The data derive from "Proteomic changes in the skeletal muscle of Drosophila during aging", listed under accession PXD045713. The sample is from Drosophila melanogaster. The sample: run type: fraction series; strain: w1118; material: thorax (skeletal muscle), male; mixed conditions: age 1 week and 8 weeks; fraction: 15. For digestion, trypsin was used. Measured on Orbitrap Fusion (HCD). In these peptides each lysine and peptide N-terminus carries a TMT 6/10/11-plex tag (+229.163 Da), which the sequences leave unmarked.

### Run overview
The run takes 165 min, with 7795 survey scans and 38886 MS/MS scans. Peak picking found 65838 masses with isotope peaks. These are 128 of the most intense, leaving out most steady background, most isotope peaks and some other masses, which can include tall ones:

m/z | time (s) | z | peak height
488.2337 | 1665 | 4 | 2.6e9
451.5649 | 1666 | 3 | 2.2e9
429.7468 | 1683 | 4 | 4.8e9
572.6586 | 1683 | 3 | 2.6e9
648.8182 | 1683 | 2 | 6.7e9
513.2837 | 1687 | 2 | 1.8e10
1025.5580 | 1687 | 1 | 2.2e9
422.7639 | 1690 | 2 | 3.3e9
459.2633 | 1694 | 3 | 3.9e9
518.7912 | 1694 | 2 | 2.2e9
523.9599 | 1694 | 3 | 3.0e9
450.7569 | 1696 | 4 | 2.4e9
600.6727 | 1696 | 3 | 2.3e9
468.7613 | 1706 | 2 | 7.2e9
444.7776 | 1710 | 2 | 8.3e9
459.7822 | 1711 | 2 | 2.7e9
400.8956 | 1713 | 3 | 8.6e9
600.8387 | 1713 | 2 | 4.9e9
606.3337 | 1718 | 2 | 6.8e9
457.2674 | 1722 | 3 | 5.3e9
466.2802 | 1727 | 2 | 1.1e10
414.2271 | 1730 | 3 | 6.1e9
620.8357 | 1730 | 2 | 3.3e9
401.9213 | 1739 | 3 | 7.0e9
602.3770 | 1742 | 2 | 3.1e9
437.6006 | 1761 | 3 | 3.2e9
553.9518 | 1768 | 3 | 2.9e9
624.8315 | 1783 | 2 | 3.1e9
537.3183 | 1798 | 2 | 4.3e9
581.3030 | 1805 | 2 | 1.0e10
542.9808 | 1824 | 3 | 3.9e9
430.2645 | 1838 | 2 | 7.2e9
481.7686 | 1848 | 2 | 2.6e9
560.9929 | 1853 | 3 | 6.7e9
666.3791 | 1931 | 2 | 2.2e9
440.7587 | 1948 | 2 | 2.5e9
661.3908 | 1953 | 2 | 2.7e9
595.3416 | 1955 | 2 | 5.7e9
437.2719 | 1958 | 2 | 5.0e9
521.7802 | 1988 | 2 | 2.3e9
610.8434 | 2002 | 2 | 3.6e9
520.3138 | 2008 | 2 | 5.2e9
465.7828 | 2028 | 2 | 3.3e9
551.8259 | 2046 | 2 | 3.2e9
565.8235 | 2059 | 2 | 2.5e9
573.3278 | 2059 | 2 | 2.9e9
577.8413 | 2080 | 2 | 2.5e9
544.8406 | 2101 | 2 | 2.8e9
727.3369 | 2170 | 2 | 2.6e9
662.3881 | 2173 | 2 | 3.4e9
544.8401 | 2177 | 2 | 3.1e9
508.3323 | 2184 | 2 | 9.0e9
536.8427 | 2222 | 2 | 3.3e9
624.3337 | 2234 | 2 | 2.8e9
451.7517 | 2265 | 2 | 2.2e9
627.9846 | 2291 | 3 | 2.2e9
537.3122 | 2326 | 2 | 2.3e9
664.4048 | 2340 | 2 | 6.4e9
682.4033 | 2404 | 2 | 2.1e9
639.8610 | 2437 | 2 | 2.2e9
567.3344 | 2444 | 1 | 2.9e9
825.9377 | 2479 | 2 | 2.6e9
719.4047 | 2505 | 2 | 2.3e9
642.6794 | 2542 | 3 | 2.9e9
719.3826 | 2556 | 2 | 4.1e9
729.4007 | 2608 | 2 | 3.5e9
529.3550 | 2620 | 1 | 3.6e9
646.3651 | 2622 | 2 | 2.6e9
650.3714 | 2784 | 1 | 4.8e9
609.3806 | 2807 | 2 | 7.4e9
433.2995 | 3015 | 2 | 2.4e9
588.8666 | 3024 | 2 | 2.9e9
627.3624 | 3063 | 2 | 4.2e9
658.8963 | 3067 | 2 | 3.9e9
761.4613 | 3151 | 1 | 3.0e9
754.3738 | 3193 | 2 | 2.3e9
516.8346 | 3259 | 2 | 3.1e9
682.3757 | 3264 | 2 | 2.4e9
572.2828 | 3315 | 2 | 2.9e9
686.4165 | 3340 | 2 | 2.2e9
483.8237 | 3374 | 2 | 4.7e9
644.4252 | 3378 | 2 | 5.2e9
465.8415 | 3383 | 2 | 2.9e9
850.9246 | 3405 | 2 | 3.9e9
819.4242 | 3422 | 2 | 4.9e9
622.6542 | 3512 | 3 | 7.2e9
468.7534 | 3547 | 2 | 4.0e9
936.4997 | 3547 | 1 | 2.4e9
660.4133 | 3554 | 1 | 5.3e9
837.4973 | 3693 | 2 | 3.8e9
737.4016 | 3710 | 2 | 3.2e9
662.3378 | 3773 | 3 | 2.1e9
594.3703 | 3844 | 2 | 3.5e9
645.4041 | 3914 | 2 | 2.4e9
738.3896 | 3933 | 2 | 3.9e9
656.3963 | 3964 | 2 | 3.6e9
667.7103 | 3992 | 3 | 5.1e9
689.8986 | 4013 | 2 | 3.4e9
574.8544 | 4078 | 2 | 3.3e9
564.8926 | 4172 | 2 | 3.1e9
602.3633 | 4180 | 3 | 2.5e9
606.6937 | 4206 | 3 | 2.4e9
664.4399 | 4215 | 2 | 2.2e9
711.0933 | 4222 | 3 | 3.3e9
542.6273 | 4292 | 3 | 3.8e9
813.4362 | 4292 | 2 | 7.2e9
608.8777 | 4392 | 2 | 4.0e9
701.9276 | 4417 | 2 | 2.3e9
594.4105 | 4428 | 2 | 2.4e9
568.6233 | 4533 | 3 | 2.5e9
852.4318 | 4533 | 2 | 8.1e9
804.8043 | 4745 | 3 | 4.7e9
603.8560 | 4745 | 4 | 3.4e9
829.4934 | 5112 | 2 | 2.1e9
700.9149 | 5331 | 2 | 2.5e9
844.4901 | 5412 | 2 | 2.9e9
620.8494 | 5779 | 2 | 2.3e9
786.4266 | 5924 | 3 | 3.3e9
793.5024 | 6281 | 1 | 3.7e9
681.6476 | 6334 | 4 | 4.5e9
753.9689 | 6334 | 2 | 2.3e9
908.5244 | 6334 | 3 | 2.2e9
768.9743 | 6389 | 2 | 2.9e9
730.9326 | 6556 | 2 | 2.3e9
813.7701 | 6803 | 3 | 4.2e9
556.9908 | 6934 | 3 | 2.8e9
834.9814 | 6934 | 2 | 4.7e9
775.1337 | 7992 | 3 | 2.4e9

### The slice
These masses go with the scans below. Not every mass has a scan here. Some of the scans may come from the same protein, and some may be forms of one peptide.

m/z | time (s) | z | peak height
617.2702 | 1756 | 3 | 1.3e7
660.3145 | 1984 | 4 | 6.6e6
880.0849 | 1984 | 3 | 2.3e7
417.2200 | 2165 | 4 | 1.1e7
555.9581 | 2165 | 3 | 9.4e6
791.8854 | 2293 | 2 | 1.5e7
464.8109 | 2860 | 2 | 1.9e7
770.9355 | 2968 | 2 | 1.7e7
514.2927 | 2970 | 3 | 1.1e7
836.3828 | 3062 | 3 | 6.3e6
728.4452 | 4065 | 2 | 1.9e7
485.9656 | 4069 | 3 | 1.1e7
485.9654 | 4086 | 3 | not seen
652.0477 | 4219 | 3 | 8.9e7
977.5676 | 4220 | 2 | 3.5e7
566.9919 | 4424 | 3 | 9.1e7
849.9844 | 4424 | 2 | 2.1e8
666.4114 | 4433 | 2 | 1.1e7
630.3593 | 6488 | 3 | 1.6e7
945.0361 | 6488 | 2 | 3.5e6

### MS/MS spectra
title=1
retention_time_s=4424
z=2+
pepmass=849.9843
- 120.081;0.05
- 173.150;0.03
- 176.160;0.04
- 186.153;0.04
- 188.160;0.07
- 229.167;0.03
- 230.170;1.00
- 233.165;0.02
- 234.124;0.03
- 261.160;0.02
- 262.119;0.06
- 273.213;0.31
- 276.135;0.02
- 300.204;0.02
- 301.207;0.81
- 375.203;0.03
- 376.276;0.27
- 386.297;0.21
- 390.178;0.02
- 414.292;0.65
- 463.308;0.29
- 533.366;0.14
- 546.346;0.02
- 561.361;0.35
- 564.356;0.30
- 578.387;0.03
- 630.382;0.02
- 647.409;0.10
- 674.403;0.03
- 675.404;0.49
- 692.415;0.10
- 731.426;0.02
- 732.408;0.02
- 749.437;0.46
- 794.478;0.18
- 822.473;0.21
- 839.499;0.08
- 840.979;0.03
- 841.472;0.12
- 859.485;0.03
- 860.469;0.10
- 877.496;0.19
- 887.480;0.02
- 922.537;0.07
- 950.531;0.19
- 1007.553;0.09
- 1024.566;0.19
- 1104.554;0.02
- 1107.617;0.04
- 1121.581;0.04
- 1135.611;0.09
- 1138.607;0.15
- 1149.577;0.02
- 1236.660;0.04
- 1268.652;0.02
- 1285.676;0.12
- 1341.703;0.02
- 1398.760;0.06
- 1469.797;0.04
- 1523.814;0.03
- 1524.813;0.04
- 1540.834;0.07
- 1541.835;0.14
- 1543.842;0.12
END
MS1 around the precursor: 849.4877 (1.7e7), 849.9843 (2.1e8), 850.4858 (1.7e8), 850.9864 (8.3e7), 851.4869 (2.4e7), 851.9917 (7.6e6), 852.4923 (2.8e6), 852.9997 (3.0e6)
Best candidate: ALFNFQGQTSK
Estimated confidence: very strong
Runners-up: -
Ions assigned: {"230.170": "tag ion", "301.207": "b1", "414.292": "b2", "675.404": "b4", "749.437": "y5", "561.361": "b3", "273.213": "a1", "564.356": "y3", "463.308": "y2", "376.276": "y1", "386.297": "a2", "822.473": "b5", "1024.566": "y7", "877.496": "y6", "950.531": "b6", "794.478": "a5", "1138.607": "y8", "533.366": "a3", "841.472": "p-NH3(2+)", "1285.676": "y9", "860.469": "y6-NH3", "692.415": "y4", "647.409": "a4", "1007.553": "b7", "1135.611": "b8", "922.537": "a6", "262.119": "internal FN", "1398.760": "y10", "120.081": "immonium F", "1107.617": "a8", "1236.660": "b9", "1121.581": "y8-NH3", "859.485": "y6-H2O", "375.203": "internal LFN", "674.403": "y4-H2O", "840.979": "p-H2O(2+)", "234.124": "internal FN-CO", "731.426": "y5-H2O", "732.408": "y5-NH3", "276.135": "internal FQ", "546.346": "y3-H2O", "390.178": "internal NFQ", "1268.652": "y9-NH3", "261.160": "internal LF", "233.165": "internal LF-CO"}

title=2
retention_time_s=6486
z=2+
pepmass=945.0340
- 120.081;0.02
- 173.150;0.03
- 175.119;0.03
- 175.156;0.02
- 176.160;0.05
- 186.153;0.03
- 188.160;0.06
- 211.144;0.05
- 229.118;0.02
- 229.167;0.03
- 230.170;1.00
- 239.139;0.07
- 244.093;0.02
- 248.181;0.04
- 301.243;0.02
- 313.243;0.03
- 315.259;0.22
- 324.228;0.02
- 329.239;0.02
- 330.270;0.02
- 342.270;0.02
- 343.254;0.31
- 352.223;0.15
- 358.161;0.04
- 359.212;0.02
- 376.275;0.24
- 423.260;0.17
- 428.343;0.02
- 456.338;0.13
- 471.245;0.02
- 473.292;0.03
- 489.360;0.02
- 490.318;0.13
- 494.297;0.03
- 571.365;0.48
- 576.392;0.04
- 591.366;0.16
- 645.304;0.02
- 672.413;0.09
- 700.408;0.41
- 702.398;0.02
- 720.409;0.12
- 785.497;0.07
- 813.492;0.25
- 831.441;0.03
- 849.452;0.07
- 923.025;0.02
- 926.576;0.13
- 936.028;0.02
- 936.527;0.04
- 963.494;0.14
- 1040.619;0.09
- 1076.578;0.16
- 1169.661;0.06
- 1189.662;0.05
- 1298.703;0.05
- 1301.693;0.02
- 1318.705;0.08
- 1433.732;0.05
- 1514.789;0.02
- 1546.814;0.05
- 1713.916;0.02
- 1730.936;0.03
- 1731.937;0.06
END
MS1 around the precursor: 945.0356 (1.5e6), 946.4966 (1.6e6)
Best candidate: ILDEILNEETNK
Estimated confidence: very strong
Runners-up: -
Ions assigned: {"230.170": "tag ion", "571.365": "b3", "700.408": "b4", "343.254": "b1", "813.492": "b5", "376.275": "y1", "315.259": "a1", "591.366": "y3", "1076.578": "y7", "963.494": "y6", "926.576": "b6", "490.318": "y2", "456.338": "b2", "720.409": "y4", "1040.619": "b7", "672.413": "a4", "1318.705": "y9", "849.452": "y5", "785.497": "a5", "1169.661": "b8", "1189.662": "y8", "1298.703": "b9", "1546.814": "y11", "1433.732": "y10", "936.527": "p-NH3(2+)", "358.161": "internal LDE", "831.441": "y5-H2O", "473.292": "y2-NH3", "471.245": "internal LDEI", "244.093": "internal NE", "702.398": "y4-H2O", "428.343": "a2", "936.028": "p-H2O(2+)", "229.118": "internal LD"}

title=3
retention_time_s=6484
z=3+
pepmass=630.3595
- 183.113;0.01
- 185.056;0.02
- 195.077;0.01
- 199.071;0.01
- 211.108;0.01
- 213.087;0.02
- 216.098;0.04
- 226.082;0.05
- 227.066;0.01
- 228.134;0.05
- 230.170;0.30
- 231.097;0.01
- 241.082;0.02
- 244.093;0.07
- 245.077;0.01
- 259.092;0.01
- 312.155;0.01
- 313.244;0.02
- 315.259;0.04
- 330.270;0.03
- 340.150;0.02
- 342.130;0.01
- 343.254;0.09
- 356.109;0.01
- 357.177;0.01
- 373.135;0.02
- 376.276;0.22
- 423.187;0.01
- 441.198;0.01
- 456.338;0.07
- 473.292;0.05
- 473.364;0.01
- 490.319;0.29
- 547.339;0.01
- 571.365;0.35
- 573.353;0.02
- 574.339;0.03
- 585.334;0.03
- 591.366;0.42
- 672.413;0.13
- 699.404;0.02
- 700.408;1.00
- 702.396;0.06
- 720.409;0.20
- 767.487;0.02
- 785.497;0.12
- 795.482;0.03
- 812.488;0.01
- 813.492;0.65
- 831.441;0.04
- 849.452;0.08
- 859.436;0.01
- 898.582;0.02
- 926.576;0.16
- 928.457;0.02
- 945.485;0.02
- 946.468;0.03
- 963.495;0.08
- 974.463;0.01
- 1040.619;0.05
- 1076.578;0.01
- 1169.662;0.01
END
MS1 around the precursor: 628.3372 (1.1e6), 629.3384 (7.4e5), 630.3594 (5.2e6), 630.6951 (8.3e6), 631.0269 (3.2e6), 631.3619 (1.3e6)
The same neutral mass as scan 2, in a different charge state and at about the same time. Shared peaks include scan 2's b8, y1, y2, y3, y4, y5, y6 and y7.
Best candidate: ILDEILNEETNK
Estimated confidence: very strong
Runners-up: -
Ions assigned: {"700.408": "b4", "813.492": "b5", "591.366": "y3", "571.365": "b3", "230.170": "tag ion", "490.319": "y2", "376.276": "y1", "720.409": "y4", "926.576": "b6", "672.413": "a4", "785.497": "a5", "343.254": "b1", "963.495": "y6", "849.452": "y5", "456.338": "b2", "244.093": "internal NE", "702.396": "y4-H2O", "228.134": "internal LN", "226.082": "internal NE-H2O", "473.292": "y2-NH3", "1040.619": "b7", "315.259": "a1", "216.098": "internal TN", "831.441": "y5-H2O", "946.468": "y6-NH3", "574.339": "y3-NH3", "795.482": "b5-H2O", "898.582": "a6", "373.135": "internal NEE", "241.082": "internal EE-H2O", "945.485": "y6-H2O", "213.087": "internal ET-H2O", "573.353": "y3-H2O", "245.077": "internal DE", "231.097": "internal ET", "357.177": "internal LNE", "259.092": "internal EE", "1169.662": "b8", "227.066": "internal DE-H2O", "1076.578": "y7"}

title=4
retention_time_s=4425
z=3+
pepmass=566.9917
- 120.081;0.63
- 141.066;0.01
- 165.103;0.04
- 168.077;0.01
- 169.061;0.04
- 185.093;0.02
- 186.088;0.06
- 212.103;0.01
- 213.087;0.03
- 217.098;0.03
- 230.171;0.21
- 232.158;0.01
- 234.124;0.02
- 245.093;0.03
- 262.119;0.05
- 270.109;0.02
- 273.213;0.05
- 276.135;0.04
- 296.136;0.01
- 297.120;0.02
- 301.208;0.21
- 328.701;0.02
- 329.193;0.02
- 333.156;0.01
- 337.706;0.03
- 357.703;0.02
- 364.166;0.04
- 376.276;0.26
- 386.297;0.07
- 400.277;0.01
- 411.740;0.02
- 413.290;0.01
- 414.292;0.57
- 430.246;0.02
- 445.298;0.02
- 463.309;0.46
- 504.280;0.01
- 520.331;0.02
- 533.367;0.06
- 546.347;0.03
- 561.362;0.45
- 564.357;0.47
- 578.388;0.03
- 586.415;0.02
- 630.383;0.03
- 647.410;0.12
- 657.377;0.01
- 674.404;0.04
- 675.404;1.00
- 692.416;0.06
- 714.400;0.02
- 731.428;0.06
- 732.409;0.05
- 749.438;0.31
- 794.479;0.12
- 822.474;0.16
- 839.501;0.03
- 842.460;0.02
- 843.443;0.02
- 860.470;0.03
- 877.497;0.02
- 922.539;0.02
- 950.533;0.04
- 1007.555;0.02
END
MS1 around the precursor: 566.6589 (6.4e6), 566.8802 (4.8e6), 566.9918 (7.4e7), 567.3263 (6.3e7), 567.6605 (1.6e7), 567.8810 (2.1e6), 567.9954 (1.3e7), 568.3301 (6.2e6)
Same neutral mass as scan 1, in a different charge state and at about the same time. Recurring here: scan 1's b6, b7, y1, y2, y3, y4, y5 and y6.
Best candidate: ALFNFQGQTSK
Estimated confidence: very strong
Runners-up: -
Ions assigned: {"675.404": "b4", "120.081": "immonium F", "414.292": "b2", "564.357": "y3", "463.309": "y2", "561.362": "b3", "749.438": "y5", "376.276": "y1", "301.208": "b1", "230.171": "tag ion", "822.474": "b5", "647.410": "a4", "794.479": "a5", "386.297": "a2", "533.367": "a3", "692.416": "y4", "186.088": "internal QG", "731.428": "y5-H2O", "273.213": "a1", "732.409": "y5-NH3", "262.119": "internal FN", "276.135": "internal FQ", "950.533": "b6", "674.404": "y4-H2O", "337.706": "y4-H2O(2+)", "860.470": "y6-NH3", "546.347": "y3-H2O", "234.124": "internal FN-CO", "1007.555": "b7", "922.539": "a6", "445.298": "y2-H2O", "877.497": "y6", "430.246": "y6-H2O(2+)", "333.156": "internal FQG", "232.158": "y2(2+)"}

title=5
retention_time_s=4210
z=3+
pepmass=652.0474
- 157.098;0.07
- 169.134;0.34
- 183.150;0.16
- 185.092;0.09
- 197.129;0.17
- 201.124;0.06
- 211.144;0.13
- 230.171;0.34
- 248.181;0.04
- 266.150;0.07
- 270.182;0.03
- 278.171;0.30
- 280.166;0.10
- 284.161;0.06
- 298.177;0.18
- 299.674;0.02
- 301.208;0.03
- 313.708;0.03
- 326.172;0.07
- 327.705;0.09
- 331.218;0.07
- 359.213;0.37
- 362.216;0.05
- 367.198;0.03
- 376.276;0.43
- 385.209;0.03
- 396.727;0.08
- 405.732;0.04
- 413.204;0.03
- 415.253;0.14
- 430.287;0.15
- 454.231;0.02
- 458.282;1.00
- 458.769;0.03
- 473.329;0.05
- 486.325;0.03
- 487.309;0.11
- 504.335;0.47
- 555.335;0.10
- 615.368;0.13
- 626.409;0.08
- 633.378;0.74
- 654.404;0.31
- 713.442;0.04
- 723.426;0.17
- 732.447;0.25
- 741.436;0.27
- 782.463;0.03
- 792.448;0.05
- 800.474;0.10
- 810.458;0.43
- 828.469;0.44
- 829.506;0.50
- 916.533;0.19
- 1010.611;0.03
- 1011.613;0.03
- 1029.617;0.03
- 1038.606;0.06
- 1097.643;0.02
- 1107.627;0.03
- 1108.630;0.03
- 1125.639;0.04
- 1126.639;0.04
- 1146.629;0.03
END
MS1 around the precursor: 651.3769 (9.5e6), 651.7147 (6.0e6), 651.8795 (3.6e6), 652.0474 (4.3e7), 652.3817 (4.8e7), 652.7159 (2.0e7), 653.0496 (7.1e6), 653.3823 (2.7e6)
Best candidate: EVPVSSPLSPVEQK
Estimated confidence: very strong
Runners-up: -
Ions assigned: {"458.282": "b2", "633.378": "y3", "829.506": "y5", "504.335": "y2", "828.469": "b6", "810.458": "b6-H2O", "376.276": "y1", "359.213": "b1", "169.134": "internal VP-CO", "230.171": "tag ion", "654.404": "b4", "741.436": "b5", "732.447": "y4", "916.533": "y6", "298.177": "internal SPL", "723.426": "b5-H2O", "197.129": "internal VP", "183.150": "internal PL-CO", "430.287": "a2", "415.253": "y5(2+)", "615.368": "y3-H2O", "211.144": "internal PL", "487.309": "y2-NH3", "800.474": "a6", "280.166": "internal SPL-H2O", "555.335": "b3", "185.092": "internal SP", "626.409": "a4", "326.172": "internal PVE", "266.150": "internal PVS-H2O", "157.098": "internal SP-CO", "331.218": "a1", "201.124": "internal LS", "284.161": "internal PVS", "1038.606": "b8", "1126.639": "b9 M+1", "713.442": "a5", "1125.639": "b9", "1011.613": "y7-H2O", "1108.630": "b9-H2O M+1", "486.325": "y2-H2O", "385.209": "internal SSPL", "1107.627": "b9-H2O", "1010.611": "a8", "458.769": "y6(2+)", "1029.617": "y7", "413.204": "internal SPVE", "454.231": "internal PVEQ", "1097.643": "a9"}

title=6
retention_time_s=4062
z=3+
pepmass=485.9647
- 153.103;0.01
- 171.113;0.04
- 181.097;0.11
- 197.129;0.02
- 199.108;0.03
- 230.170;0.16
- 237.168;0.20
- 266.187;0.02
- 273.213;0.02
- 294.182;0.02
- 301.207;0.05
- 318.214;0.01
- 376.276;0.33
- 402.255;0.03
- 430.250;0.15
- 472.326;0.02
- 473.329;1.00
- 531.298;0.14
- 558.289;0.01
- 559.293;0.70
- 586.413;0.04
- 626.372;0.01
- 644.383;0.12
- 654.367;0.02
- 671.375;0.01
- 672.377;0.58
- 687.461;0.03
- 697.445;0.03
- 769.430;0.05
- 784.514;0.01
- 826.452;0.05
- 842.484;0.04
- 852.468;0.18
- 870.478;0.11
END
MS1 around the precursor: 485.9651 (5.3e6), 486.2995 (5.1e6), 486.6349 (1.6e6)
Best candidate: AEELPTLPK
Estimated confidence: very strong
Runners-up: -
Ions assigned: {"473.329": "y2", "559.293": "b3", "672.377": "b4", "376.276": "y1", "237.168": "y2(2+)", "852.468": "b6-H2O", "230.170": "tag ion", "430.250": "b2", "531.298": "a3", "644.383": "a4", "870.478": "b6", "181.097": "internal PT-H2O", "301.207": "b1", "769.430": "b5", "586.413": "y3", "842.484": "a6", "171.113": "internal PT-CO", "199.108": "internal PT", "687.461": "y4", "402.255": "a2", "273.213": "a1", "654.367": "b4-H2O", "784.514": "y5"}

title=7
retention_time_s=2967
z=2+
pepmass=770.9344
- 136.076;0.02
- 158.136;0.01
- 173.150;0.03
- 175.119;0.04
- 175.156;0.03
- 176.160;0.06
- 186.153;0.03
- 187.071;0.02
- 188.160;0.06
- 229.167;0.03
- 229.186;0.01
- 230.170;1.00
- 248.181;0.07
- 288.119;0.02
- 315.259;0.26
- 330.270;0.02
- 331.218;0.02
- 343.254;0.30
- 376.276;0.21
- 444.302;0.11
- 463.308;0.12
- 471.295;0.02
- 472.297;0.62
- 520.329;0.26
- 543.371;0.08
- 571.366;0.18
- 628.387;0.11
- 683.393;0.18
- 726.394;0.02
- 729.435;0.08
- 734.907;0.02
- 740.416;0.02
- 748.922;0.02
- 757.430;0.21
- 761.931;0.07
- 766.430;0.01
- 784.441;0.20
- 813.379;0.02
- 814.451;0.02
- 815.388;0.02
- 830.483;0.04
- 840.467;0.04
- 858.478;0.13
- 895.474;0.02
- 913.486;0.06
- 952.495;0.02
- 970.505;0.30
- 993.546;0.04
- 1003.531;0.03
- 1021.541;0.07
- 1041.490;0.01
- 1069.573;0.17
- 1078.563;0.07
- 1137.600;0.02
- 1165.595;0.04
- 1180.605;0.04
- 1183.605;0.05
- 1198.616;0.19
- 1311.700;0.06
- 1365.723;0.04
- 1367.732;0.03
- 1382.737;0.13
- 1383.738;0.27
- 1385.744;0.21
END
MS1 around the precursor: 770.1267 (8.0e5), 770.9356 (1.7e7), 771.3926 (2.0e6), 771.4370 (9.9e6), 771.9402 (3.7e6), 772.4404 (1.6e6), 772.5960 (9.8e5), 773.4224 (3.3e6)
Best candidate: IEVGETYGSK
Estimated confidence: very strong
Runners-up: -
Ions assigned: {"230.170": "tag ion", "472.297": "b2", "343.254": "b1", "970.505": "y7", "315.259": "a1", "520.329": "y3", "757.430": "b5", "376.276": "y1", "784.441": "y5", "1198.616": "y9", "571.366": "b3", "683.393": "y4", "1069.573": "y8", "858.478": "b6", "463.308": "y2", "444.302": "a2", "628.387": "b4", "543.371": "a3", "729.435": "a5", "1078.563": "b8", "1021.541": "b7", "761.931": "p-H2O(2+)", "913.486": "y6", "1180.605": "y9-H2O", "993.546": "a7", "1165.595": "b9", "830.483": "a6", "840.467": "b6-H2O", "1003.531": "b7-H2O", "1137.600": "a9", "952.495": "y7-H2O", "136.076": "immonium Y", "288.119": "internal GET", "895.474": "y6-H2O", "187.071": "internal GE", "766.430": "y5-H2O"}

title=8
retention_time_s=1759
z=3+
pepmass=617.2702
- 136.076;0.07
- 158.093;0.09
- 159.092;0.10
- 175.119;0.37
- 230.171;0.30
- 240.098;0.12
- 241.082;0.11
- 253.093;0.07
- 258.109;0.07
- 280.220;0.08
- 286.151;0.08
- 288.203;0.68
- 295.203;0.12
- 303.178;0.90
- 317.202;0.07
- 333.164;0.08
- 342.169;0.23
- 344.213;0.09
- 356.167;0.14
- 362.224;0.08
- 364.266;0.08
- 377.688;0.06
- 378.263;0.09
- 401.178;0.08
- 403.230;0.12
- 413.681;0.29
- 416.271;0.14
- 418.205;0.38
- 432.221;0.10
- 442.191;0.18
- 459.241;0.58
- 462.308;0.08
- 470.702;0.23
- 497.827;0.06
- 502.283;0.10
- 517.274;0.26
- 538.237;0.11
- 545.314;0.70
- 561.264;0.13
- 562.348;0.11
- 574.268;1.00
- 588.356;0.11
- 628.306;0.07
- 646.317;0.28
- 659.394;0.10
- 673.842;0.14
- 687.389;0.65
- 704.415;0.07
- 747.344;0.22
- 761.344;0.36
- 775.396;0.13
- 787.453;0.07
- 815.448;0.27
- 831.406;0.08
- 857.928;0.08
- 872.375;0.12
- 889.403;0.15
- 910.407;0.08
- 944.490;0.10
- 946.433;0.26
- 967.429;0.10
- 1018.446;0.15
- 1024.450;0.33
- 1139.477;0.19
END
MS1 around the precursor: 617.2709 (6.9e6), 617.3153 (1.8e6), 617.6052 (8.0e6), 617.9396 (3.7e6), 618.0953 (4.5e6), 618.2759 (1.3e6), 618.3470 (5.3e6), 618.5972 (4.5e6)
Best candidate: GGDDHDGGYWEEQR
Estimated confidence: very strong
Runners-up: -
Ions assigned: {"574.268": "b4", "303.178": "y2", "459.241": "b3", "175.119": "y1", "1024.450": "y8", "230.171": "tag ion", "413.681": "b6(2+)", "470.702": "b8(2+)", "747.344": "y5", "1139.477": "y9", "442.191": "b7(2+)", "356.167": "b5(2+)", "561.264": "y4", "240.098": "internal EQ-H2O", "967.429": "y7", "432.221": "y3", "159.092": "immonium W", "158.093": "y1-NH3", "344.213": "b2", "286.151": "y2-NH3", "910.407": "y6", "253.093": "internal DH", "136.076": "immonium Y", "258.109": "internal EQ"}
Probably co-isolated: NDGTVDDIR (2+, m/z 617.32): y2 288.203, y3 403.230, y7 775.396, b6 831.406, b7 946.433

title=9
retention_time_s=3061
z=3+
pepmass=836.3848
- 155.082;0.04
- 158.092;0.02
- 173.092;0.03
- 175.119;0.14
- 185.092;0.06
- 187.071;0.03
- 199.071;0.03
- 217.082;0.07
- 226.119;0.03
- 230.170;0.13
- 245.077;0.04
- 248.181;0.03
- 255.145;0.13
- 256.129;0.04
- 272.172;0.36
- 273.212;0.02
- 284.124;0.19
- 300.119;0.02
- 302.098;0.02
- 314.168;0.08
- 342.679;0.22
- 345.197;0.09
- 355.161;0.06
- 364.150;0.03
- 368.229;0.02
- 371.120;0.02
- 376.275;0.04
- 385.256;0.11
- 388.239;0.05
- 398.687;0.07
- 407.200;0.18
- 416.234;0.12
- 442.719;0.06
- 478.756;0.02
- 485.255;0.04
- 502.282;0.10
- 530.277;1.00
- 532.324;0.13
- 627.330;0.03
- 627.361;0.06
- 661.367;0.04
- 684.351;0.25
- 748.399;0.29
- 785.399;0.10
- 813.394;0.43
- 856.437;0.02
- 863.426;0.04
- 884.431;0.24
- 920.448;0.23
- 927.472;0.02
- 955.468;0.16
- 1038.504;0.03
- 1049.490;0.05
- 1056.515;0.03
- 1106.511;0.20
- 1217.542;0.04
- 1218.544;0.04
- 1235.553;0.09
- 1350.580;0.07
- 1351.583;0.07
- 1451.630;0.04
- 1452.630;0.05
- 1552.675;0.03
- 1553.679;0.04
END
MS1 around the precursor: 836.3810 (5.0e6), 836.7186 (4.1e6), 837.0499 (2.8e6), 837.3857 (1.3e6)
Best candidate: DANPGEAATTDEGEGDSEFLPR
Estimated confidence: very strong
Runners-up: -
Ions assigned: {"530.277": "b3", "813.394": "b6", "272.172": "y2", "748.399": "y6", "684.351": "b5", "884.431": "b7", "920.448": "y8", "1106.511": "y10", "284.124": "internal PGE", "955.468": "b8", "175.119": "y1", "532.324": "y4", "230.170": "tag ion", "255.145": "y2-NH3", "416.234": "b2", "385.256": "y3", "785.399": "a6", "502.282": "a3", "345.197": "b1", "1235.553": "y11", "217.082": "internal TD", "1351.583": "y12 M+1", "1350.580": "y12", "355.161": "internal PGEA", "1049.490": "y9", "1452.630": "y13 M+1", "388.239": "a2", "1451.630": "y13", "863.426": "y7", "245.077": "internal DE", "1218.544": "y11-H2O M+1", "1553.679": "y14 M+1", "1217.542": "y11-H2O", "155.082": "internal PG", "661.367": "y5", "1056.515": "b9", "364.150": "internal SEF", "187.071": "internal GE", "627.330": "b4", "173.092": "internal AT", "1552.675": "y14", "1038.504": "b9-H2O", "199.071": "internal TD-H2O", "368.229": "y3-NH3", "302.098": "internal DEG", "856.437": "a7", "158.092": "y1-NH3", "927.472": "a8"}

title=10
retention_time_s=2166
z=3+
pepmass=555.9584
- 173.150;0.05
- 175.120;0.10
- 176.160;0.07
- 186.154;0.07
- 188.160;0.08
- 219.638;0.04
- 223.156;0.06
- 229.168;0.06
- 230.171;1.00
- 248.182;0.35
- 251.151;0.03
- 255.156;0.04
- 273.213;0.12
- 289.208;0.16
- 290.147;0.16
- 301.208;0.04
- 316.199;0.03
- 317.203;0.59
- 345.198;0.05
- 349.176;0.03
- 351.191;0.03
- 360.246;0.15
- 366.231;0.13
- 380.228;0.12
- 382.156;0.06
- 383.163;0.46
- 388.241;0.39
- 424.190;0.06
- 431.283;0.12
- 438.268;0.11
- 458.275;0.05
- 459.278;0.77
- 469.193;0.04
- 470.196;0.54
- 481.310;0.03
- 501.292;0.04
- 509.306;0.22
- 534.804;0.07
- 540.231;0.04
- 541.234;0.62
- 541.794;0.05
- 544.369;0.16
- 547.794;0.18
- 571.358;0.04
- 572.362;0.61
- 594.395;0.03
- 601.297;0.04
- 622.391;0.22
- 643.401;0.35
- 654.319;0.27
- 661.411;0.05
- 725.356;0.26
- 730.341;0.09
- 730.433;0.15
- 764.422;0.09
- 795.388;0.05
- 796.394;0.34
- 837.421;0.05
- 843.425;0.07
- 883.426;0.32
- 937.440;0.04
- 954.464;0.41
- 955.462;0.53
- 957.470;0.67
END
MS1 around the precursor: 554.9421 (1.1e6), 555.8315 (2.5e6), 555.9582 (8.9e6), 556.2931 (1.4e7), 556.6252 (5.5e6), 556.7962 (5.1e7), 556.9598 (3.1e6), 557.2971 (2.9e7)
Best candidate: AHALHIELM(+15.99)DDR
Estimated confidence: strong
Runners-up: -
Ions assigned: {"230.171": "tag ion", "622.391": "b4", "509.306": "b3", "290.147": "y2", "273.213": "a1", "380.228": "b5(2+)", "438.268": "b2", "175.120": "y1", "730.341": "y6-CH4SO", "843.425": "y7-CH4SO", "601.297": "y5-CH4SO", "301.208": "b1", "501.292": "b7(2+)", "219.638": "b2(2+)", "255.156": "b3(2+)", "594.395": "a4", "481.310": "a3"}

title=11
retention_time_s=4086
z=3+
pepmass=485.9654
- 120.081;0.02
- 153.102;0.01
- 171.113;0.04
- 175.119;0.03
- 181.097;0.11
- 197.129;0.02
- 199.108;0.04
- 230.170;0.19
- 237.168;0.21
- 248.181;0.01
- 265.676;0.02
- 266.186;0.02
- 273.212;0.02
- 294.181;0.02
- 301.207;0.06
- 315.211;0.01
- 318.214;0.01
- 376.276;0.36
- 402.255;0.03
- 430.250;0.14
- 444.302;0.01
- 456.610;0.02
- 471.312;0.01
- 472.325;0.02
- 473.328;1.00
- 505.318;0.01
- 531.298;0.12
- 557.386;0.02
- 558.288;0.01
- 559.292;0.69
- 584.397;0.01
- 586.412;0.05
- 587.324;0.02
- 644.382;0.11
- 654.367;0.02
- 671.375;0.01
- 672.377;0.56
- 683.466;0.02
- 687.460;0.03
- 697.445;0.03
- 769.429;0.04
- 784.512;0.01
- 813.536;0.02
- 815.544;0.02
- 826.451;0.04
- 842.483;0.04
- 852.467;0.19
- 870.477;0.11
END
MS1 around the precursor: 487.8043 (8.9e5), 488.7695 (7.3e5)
The same precursor as scan 6 and at about the same time. The peaks in common include that scan's b5, b6, y1, y2, y2(2+), y3, y4 and y5.
Best candidate: AEELPTLPK
Estimated confidence: very strong
Runners-up: -
Ions assigned: {"473.328": "y2", "559.292": "b3", "672.377": "b4", "376.276": "y1", "237.168": "y2(2+)", "230.170": "tag ion", "852.467": "b6-H2O", "430.250": "b2", "531.298": "a3", "644.382": "a4", "870.477": "b6", "181.097": "internal PT-H2O", "301.207": "b1", "586.412": "y3", "769.429": "b5", "171.113": "internal PT-CO", "199.108": "internal PT", "842.483": "a6", "402.255": "a2", "687.460": "y4", "273.212": "a1", "654.367": "b4-H2O", "784.512": "y5"}

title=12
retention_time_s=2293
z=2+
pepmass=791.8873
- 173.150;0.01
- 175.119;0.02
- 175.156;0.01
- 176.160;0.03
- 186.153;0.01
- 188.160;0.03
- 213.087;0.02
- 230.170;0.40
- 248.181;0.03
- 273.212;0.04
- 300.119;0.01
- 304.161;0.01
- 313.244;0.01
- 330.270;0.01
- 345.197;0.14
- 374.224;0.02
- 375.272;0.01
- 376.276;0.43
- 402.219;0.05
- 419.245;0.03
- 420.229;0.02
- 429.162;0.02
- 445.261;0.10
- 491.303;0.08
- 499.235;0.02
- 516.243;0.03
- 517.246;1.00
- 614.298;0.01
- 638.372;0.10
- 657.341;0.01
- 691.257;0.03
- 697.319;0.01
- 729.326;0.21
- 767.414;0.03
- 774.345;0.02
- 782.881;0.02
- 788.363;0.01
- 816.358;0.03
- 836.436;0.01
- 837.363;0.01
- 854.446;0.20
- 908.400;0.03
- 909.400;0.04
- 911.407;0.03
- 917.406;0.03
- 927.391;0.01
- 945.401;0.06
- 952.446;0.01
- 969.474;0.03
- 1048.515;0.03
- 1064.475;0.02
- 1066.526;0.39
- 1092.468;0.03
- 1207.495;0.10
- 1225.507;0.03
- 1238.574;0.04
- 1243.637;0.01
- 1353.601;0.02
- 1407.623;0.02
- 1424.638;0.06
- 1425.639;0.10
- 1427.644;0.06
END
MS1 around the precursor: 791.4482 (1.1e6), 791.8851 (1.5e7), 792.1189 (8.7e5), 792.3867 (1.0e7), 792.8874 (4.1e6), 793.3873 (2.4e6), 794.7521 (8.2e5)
Best candidate: DGDPDSEFDK
Estimated confidence: very strong
Runners-up: -
Ions assigned: {"517.246": "b3", "376.276": "y1", "230.170": "tag ion", "1066.526": "y7", "729.326": "b5", "854.446": "y5", "345.197": "b1", "1207.495": "b9", "638.372": "y3", "491.303": "y2", "945.401": "b7", "402.219": "b2", "1238.574": "y9", "767.414": "y4", "917.406": "a7", "816.358": "b6", "1048.515": "y7-H2O", "691.257": "internal PDSEFD", "969.474": "y6", "1092.468": "b8", "782.881": "p-H2O(2+)", "499.235": "b3-H2O", "374.224": "a2", "429.162": "internal PDSE", "213.087": "internal DP", "1064.475": "a8", "927.391": "b7-H2O", "836.436": "y5-H2O", "300.119": "internal PDS", "952.446": "y6-NH3", "614.298": "b4", "788.363": "a6"}

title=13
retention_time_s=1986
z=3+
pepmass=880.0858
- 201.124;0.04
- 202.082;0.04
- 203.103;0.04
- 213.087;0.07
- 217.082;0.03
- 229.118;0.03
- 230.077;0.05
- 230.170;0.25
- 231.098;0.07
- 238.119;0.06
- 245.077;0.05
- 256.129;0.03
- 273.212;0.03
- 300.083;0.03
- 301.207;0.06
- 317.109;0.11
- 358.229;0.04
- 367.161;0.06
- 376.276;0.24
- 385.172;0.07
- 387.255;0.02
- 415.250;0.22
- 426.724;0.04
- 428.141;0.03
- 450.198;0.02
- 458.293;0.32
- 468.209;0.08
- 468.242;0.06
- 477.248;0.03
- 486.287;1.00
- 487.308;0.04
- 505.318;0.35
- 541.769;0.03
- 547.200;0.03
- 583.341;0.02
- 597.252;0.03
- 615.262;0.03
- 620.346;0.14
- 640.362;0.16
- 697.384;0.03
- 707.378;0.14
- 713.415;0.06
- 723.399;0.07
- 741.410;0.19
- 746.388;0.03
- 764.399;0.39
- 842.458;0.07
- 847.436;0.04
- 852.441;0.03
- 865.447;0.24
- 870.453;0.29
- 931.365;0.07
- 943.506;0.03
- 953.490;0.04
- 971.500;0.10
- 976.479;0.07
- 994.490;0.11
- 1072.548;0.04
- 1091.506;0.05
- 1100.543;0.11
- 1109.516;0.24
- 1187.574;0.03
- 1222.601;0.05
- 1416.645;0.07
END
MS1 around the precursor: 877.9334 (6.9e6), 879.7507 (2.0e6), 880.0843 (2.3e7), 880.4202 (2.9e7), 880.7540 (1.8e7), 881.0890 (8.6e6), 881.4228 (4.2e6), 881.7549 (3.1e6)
Best candidate: AGGAPGTETESNDIDETGSDEK
Estimated confidence: very strong
Runners-up: -
Ions assigned: {"486.287": "b4", "764.399": "y5", "505.318": "y2", "458.293": "a4", "870.453": "b8", "230.170": "tag ion", "1109.516": "y8", "865.447": "y6", "376.276": "y1", "415.250": "b3", "741.410": "b7", "640.362": "b6", "707.378": "y4", "620.346": "y3", "1100.543": "b10", "994.490": "y7", "317.109": "internal SND", "971.500": "b9", "231.098": "internal TE", "385.172": "internal PGTE", "213.087": "internal TE-H2O", "723.399": "b7-H2O", "976.479": "y7-H2O", "1416.645": "b13", "842.458": "a8", "713.415": "a7", "238.119": "internal PGT-H2O", "301.207": "b1", "1091.506": "y8-H2O", "1222.601": "y9", "230.077": "internal ND", "245.077": "internal DE", "202.082": "internal SN", "953.490": "b9-H2O", "1072.548": "a10", "358.229": "b2", "201.124": "internal DI-CO", "203.103": "internal TE-CO", "487.308": "y2-H2O", "847.436": "y6-H2O", "256.129": "internal PGT", "746.388": "y5-H2O", "615.262": "internal PGTETE", "1187.574": "b11", "229.118": "internal DI", "852.441": "b8-H2O", "217.082": "internal ES", "943.506": "a9", "273.212": "a1", "387.255": "a3", "583.341": "b5"}

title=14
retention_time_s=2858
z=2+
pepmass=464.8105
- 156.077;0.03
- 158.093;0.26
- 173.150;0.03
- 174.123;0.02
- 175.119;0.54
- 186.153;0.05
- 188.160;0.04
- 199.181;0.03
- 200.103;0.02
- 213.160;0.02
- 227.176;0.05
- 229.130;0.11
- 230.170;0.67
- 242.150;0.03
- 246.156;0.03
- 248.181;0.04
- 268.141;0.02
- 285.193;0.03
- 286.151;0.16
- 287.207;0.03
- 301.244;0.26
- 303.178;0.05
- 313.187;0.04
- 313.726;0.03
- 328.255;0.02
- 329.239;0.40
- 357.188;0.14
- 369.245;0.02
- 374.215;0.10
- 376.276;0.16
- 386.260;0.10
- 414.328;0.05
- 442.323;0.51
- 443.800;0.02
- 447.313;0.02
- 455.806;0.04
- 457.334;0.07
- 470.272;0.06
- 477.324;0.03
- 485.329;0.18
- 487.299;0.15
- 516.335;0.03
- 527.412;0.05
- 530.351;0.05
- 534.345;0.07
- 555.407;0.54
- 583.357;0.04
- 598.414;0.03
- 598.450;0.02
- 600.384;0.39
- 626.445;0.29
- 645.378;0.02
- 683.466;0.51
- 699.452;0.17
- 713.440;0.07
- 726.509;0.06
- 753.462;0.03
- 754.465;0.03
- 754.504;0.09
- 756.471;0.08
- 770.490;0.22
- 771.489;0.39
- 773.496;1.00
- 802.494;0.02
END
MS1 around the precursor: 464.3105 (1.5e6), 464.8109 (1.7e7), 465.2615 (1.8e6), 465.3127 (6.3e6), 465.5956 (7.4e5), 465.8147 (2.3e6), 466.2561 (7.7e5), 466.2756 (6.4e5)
Best candidate: VLLAGAR
Estimated confidence: very strong
Runners-up: -
Ions assigned: {"230.170": "tag ion", "175.119": "y1", "555.407": "b3", "442.323": "b2", "683.466": "b5", "329.239": "b1", "600.384": "y6", "626.445": "b4", "158.093": "y1-NH3", "301.244": "a1", "286.151": "y3-NH3", "487.299": "y5", "357.188": "y4-NH3", "229.130": "y2-NH3", "374.215": "y4", "754.504": "b6", "726.509": "a6", "470.272": "y5-NH3", "527.412": "a3", "303.178": "y3", "227.176": "internal LL", "414.328": "a2", "455.806": "p-H2O(2+)", "583.357": "y6-NH3", "313.187": "internal LAGA", "199.181": "internal LL-CO", "242.150": "internal LAG", "246.156": "y2", "598.450": "a4", "200.103": "internal AGA"}

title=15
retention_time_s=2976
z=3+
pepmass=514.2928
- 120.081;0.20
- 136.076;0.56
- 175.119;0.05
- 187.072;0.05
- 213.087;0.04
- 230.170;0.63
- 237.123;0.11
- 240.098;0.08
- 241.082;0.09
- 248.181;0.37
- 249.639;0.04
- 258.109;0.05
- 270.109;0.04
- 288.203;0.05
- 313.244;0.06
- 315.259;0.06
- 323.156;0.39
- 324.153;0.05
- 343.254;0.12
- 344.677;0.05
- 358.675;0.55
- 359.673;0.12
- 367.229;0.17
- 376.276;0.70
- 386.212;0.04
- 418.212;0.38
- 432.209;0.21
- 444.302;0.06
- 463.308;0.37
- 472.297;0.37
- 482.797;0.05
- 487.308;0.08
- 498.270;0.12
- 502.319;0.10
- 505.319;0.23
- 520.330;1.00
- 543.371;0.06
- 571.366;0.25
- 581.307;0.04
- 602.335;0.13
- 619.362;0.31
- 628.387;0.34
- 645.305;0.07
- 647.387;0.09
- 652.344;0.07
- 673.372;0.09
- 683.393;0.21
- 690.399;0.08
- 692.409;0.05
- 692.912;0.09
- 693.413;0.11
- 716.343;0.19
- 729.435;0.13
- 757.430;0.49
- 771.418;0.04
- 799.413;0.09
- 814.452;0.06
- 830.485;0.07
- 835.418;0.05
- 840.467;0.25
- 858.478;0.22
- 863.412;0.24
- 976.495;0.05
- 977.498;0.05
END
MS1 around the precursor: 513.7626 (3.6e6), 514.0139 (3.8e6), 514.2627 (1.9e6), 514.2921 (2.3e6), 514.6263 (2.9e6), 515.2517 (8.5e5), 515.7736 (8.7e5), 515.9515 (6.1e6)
Same neutral mass as scan 7, in a different charge state and at about the same time. Recurring here: scan 7's b3, b4, b5, b6, y1, y2, y3 and y4.
Best candidate: IEVGETYGSK
Estimated confidence: very strong
Runners-up: -
Ions assigned: {"520.330": "y3", "376.276": "y1", "230.170": "tag ion", "136.076": "immonium Y", "757.430": "b5", "472.297": "b2", "463.308": "y2", "628.387": "b4", "571.366": "b3", "840.467": "b6-H2O", "858.478": "b6", "683.393": "y4", "729.435": "a5", "343.254": "b1", "502.319": "y3-H2O", "830.485": "a6", "315.259": "a1", "444.302": "a2", "543.371": "a3", "187.072": "internal GE"}

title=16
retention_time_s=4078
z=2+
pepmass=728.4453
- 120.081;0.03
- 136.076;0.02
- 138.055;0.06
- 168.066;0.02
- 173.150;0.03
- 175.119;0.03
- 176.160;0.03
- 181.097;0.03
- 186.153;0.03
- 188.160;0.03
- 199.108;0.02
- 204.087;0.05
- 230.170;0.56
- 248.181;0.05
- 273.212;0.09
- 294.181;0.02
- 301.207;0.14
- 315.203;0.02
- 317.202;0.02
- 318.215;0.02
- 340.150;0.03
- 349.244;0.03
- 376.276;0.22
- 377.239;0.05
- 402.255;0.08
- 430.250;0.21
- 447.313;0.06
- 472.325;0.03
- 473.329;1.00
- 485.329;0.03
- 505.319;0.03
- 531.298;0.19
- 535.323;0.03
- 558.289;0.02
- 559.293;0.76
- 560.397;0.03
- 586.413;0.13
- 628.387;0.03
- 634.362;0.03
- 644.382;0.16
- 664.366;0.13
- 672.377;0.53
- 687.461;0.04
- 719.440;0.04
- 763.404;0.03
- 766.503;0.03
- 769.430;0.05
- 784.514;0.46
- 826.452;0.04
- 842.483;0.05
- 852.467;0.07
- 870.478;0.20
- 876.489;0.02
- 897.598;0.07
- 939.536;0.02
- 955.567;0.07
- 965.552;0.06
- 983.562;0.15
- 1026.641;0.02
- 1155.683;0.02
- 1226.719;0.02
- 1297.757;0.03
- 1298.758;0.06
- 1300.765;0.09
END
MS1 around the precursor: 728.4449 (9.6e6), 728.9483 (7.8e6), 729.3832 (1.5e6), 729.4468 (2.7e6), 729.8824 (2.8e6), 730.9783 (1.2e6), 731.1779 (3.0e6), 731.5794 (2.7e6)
Same neutral mass as scan 11, at another charge and at about the same time. Shared peaks include scan 11's b4, b5, b6, y1, y2, y3, y4 and y5.
Best candidate: AEELPTLPK
Estimated confidence: very strong
Runners-up: -
Ions assigned: {"473.329": "y2", "559.293": "b3", "230.170": "tag ion", "672.377": "b4", "784.514": "y5", "376.276": "y1", "430.250": "b2", "870.478": "b6", "531.298": "a3", "644.382": "a4", "983.562": "b7", "301.207": "b1", "586.413": "y3", "273.212": "a1", "402.255": "a2", "955.567": "a7", "852.467": "b6-H2O", "897.598": "y6", "965.552": "b7-H2O", "769.430": "b5", "842.483": "a6", "687.461": "y4", "719.440": "p-H2O(2+)", "766.503": "y5-H2O", "181.097": "internal PT-H2O", "1026.641": "y7", "199.108": "internal PT", "1155.683": "y8"}

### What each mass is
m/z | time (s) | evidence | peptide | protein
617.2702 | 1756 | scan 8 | GGDDHDGGYWEEQR | Zn72D
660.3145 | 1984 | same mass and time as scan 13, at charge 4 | AGGAPGTETESNDIDETGSDEK | Zn72D
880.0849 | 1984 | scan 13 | AGGAPGTETESNDIDETGSDEK | Zn72D
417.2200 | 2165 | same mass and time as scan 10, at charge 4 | AHALHIELM(+15.99)DDR | Prm
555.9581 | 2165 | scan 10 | AHALHIELM(+15.99)DDR | Prm
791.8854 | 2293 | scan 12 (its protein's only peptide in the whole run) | DGDPDSEFDK | zda (rests on one peptide)
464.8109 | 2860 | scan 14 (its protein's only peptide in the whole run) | VLLAGAR | mRpL21 (rests on one peptide)
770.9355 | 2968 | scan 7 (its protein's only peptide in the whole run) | IEVGETYGSK | Dhx15 (rests on one peptide)
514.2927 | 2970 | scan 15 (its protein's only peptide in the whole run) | IEVGETYGSK | Dhx15 (rests on one peptide)
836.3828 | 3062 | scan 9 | DANPGEAATTDEGEGDSEFLPR | Zn72D
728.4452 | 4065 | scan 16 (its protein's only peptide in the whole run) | AEELPTLPK | ORF (rests on one peptide)
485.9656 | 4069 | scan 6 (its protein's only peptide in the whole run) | AEELPTLPK | ORF (rests on one peptide)
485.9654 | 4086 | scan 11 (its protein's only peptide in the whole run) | AEELPTLPK | ORF (rests on one peptide)
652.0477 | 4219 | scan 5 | EVPVSSPLSPVEQK | CAP
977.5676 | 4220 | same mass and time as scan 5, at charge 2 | EVPVSSPLSPVEQK | CAP
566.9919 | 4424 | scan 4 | ALFNFQGQTSK | CAP
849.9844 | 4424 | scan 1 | ALFNFQGQTSK | CAP
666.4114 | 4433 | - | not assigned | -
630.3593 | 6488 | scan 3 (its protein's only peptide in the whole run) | ILDEILNEETNK | HBS1 (rests on one peptide)
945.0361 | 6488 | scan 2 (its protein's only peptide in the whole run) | ILDEILNEETNK | HBS1 (rests on one peptide)

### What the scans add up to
- Scans 1, 4 and 5: 2 peptides of CAP, isoform X (CAP, A0A0B4K7L3). These scans cover residues 2090-2103 and 2255-2265 of its 2505 residues.
- Scans 8, 9 and 13: 3 peptides of Zinc-finger protein at 72D, isoform B (Zn72D, Q86BI3). These scans cover residues 430-443, 667-688 and 849-870 of its 884 residues.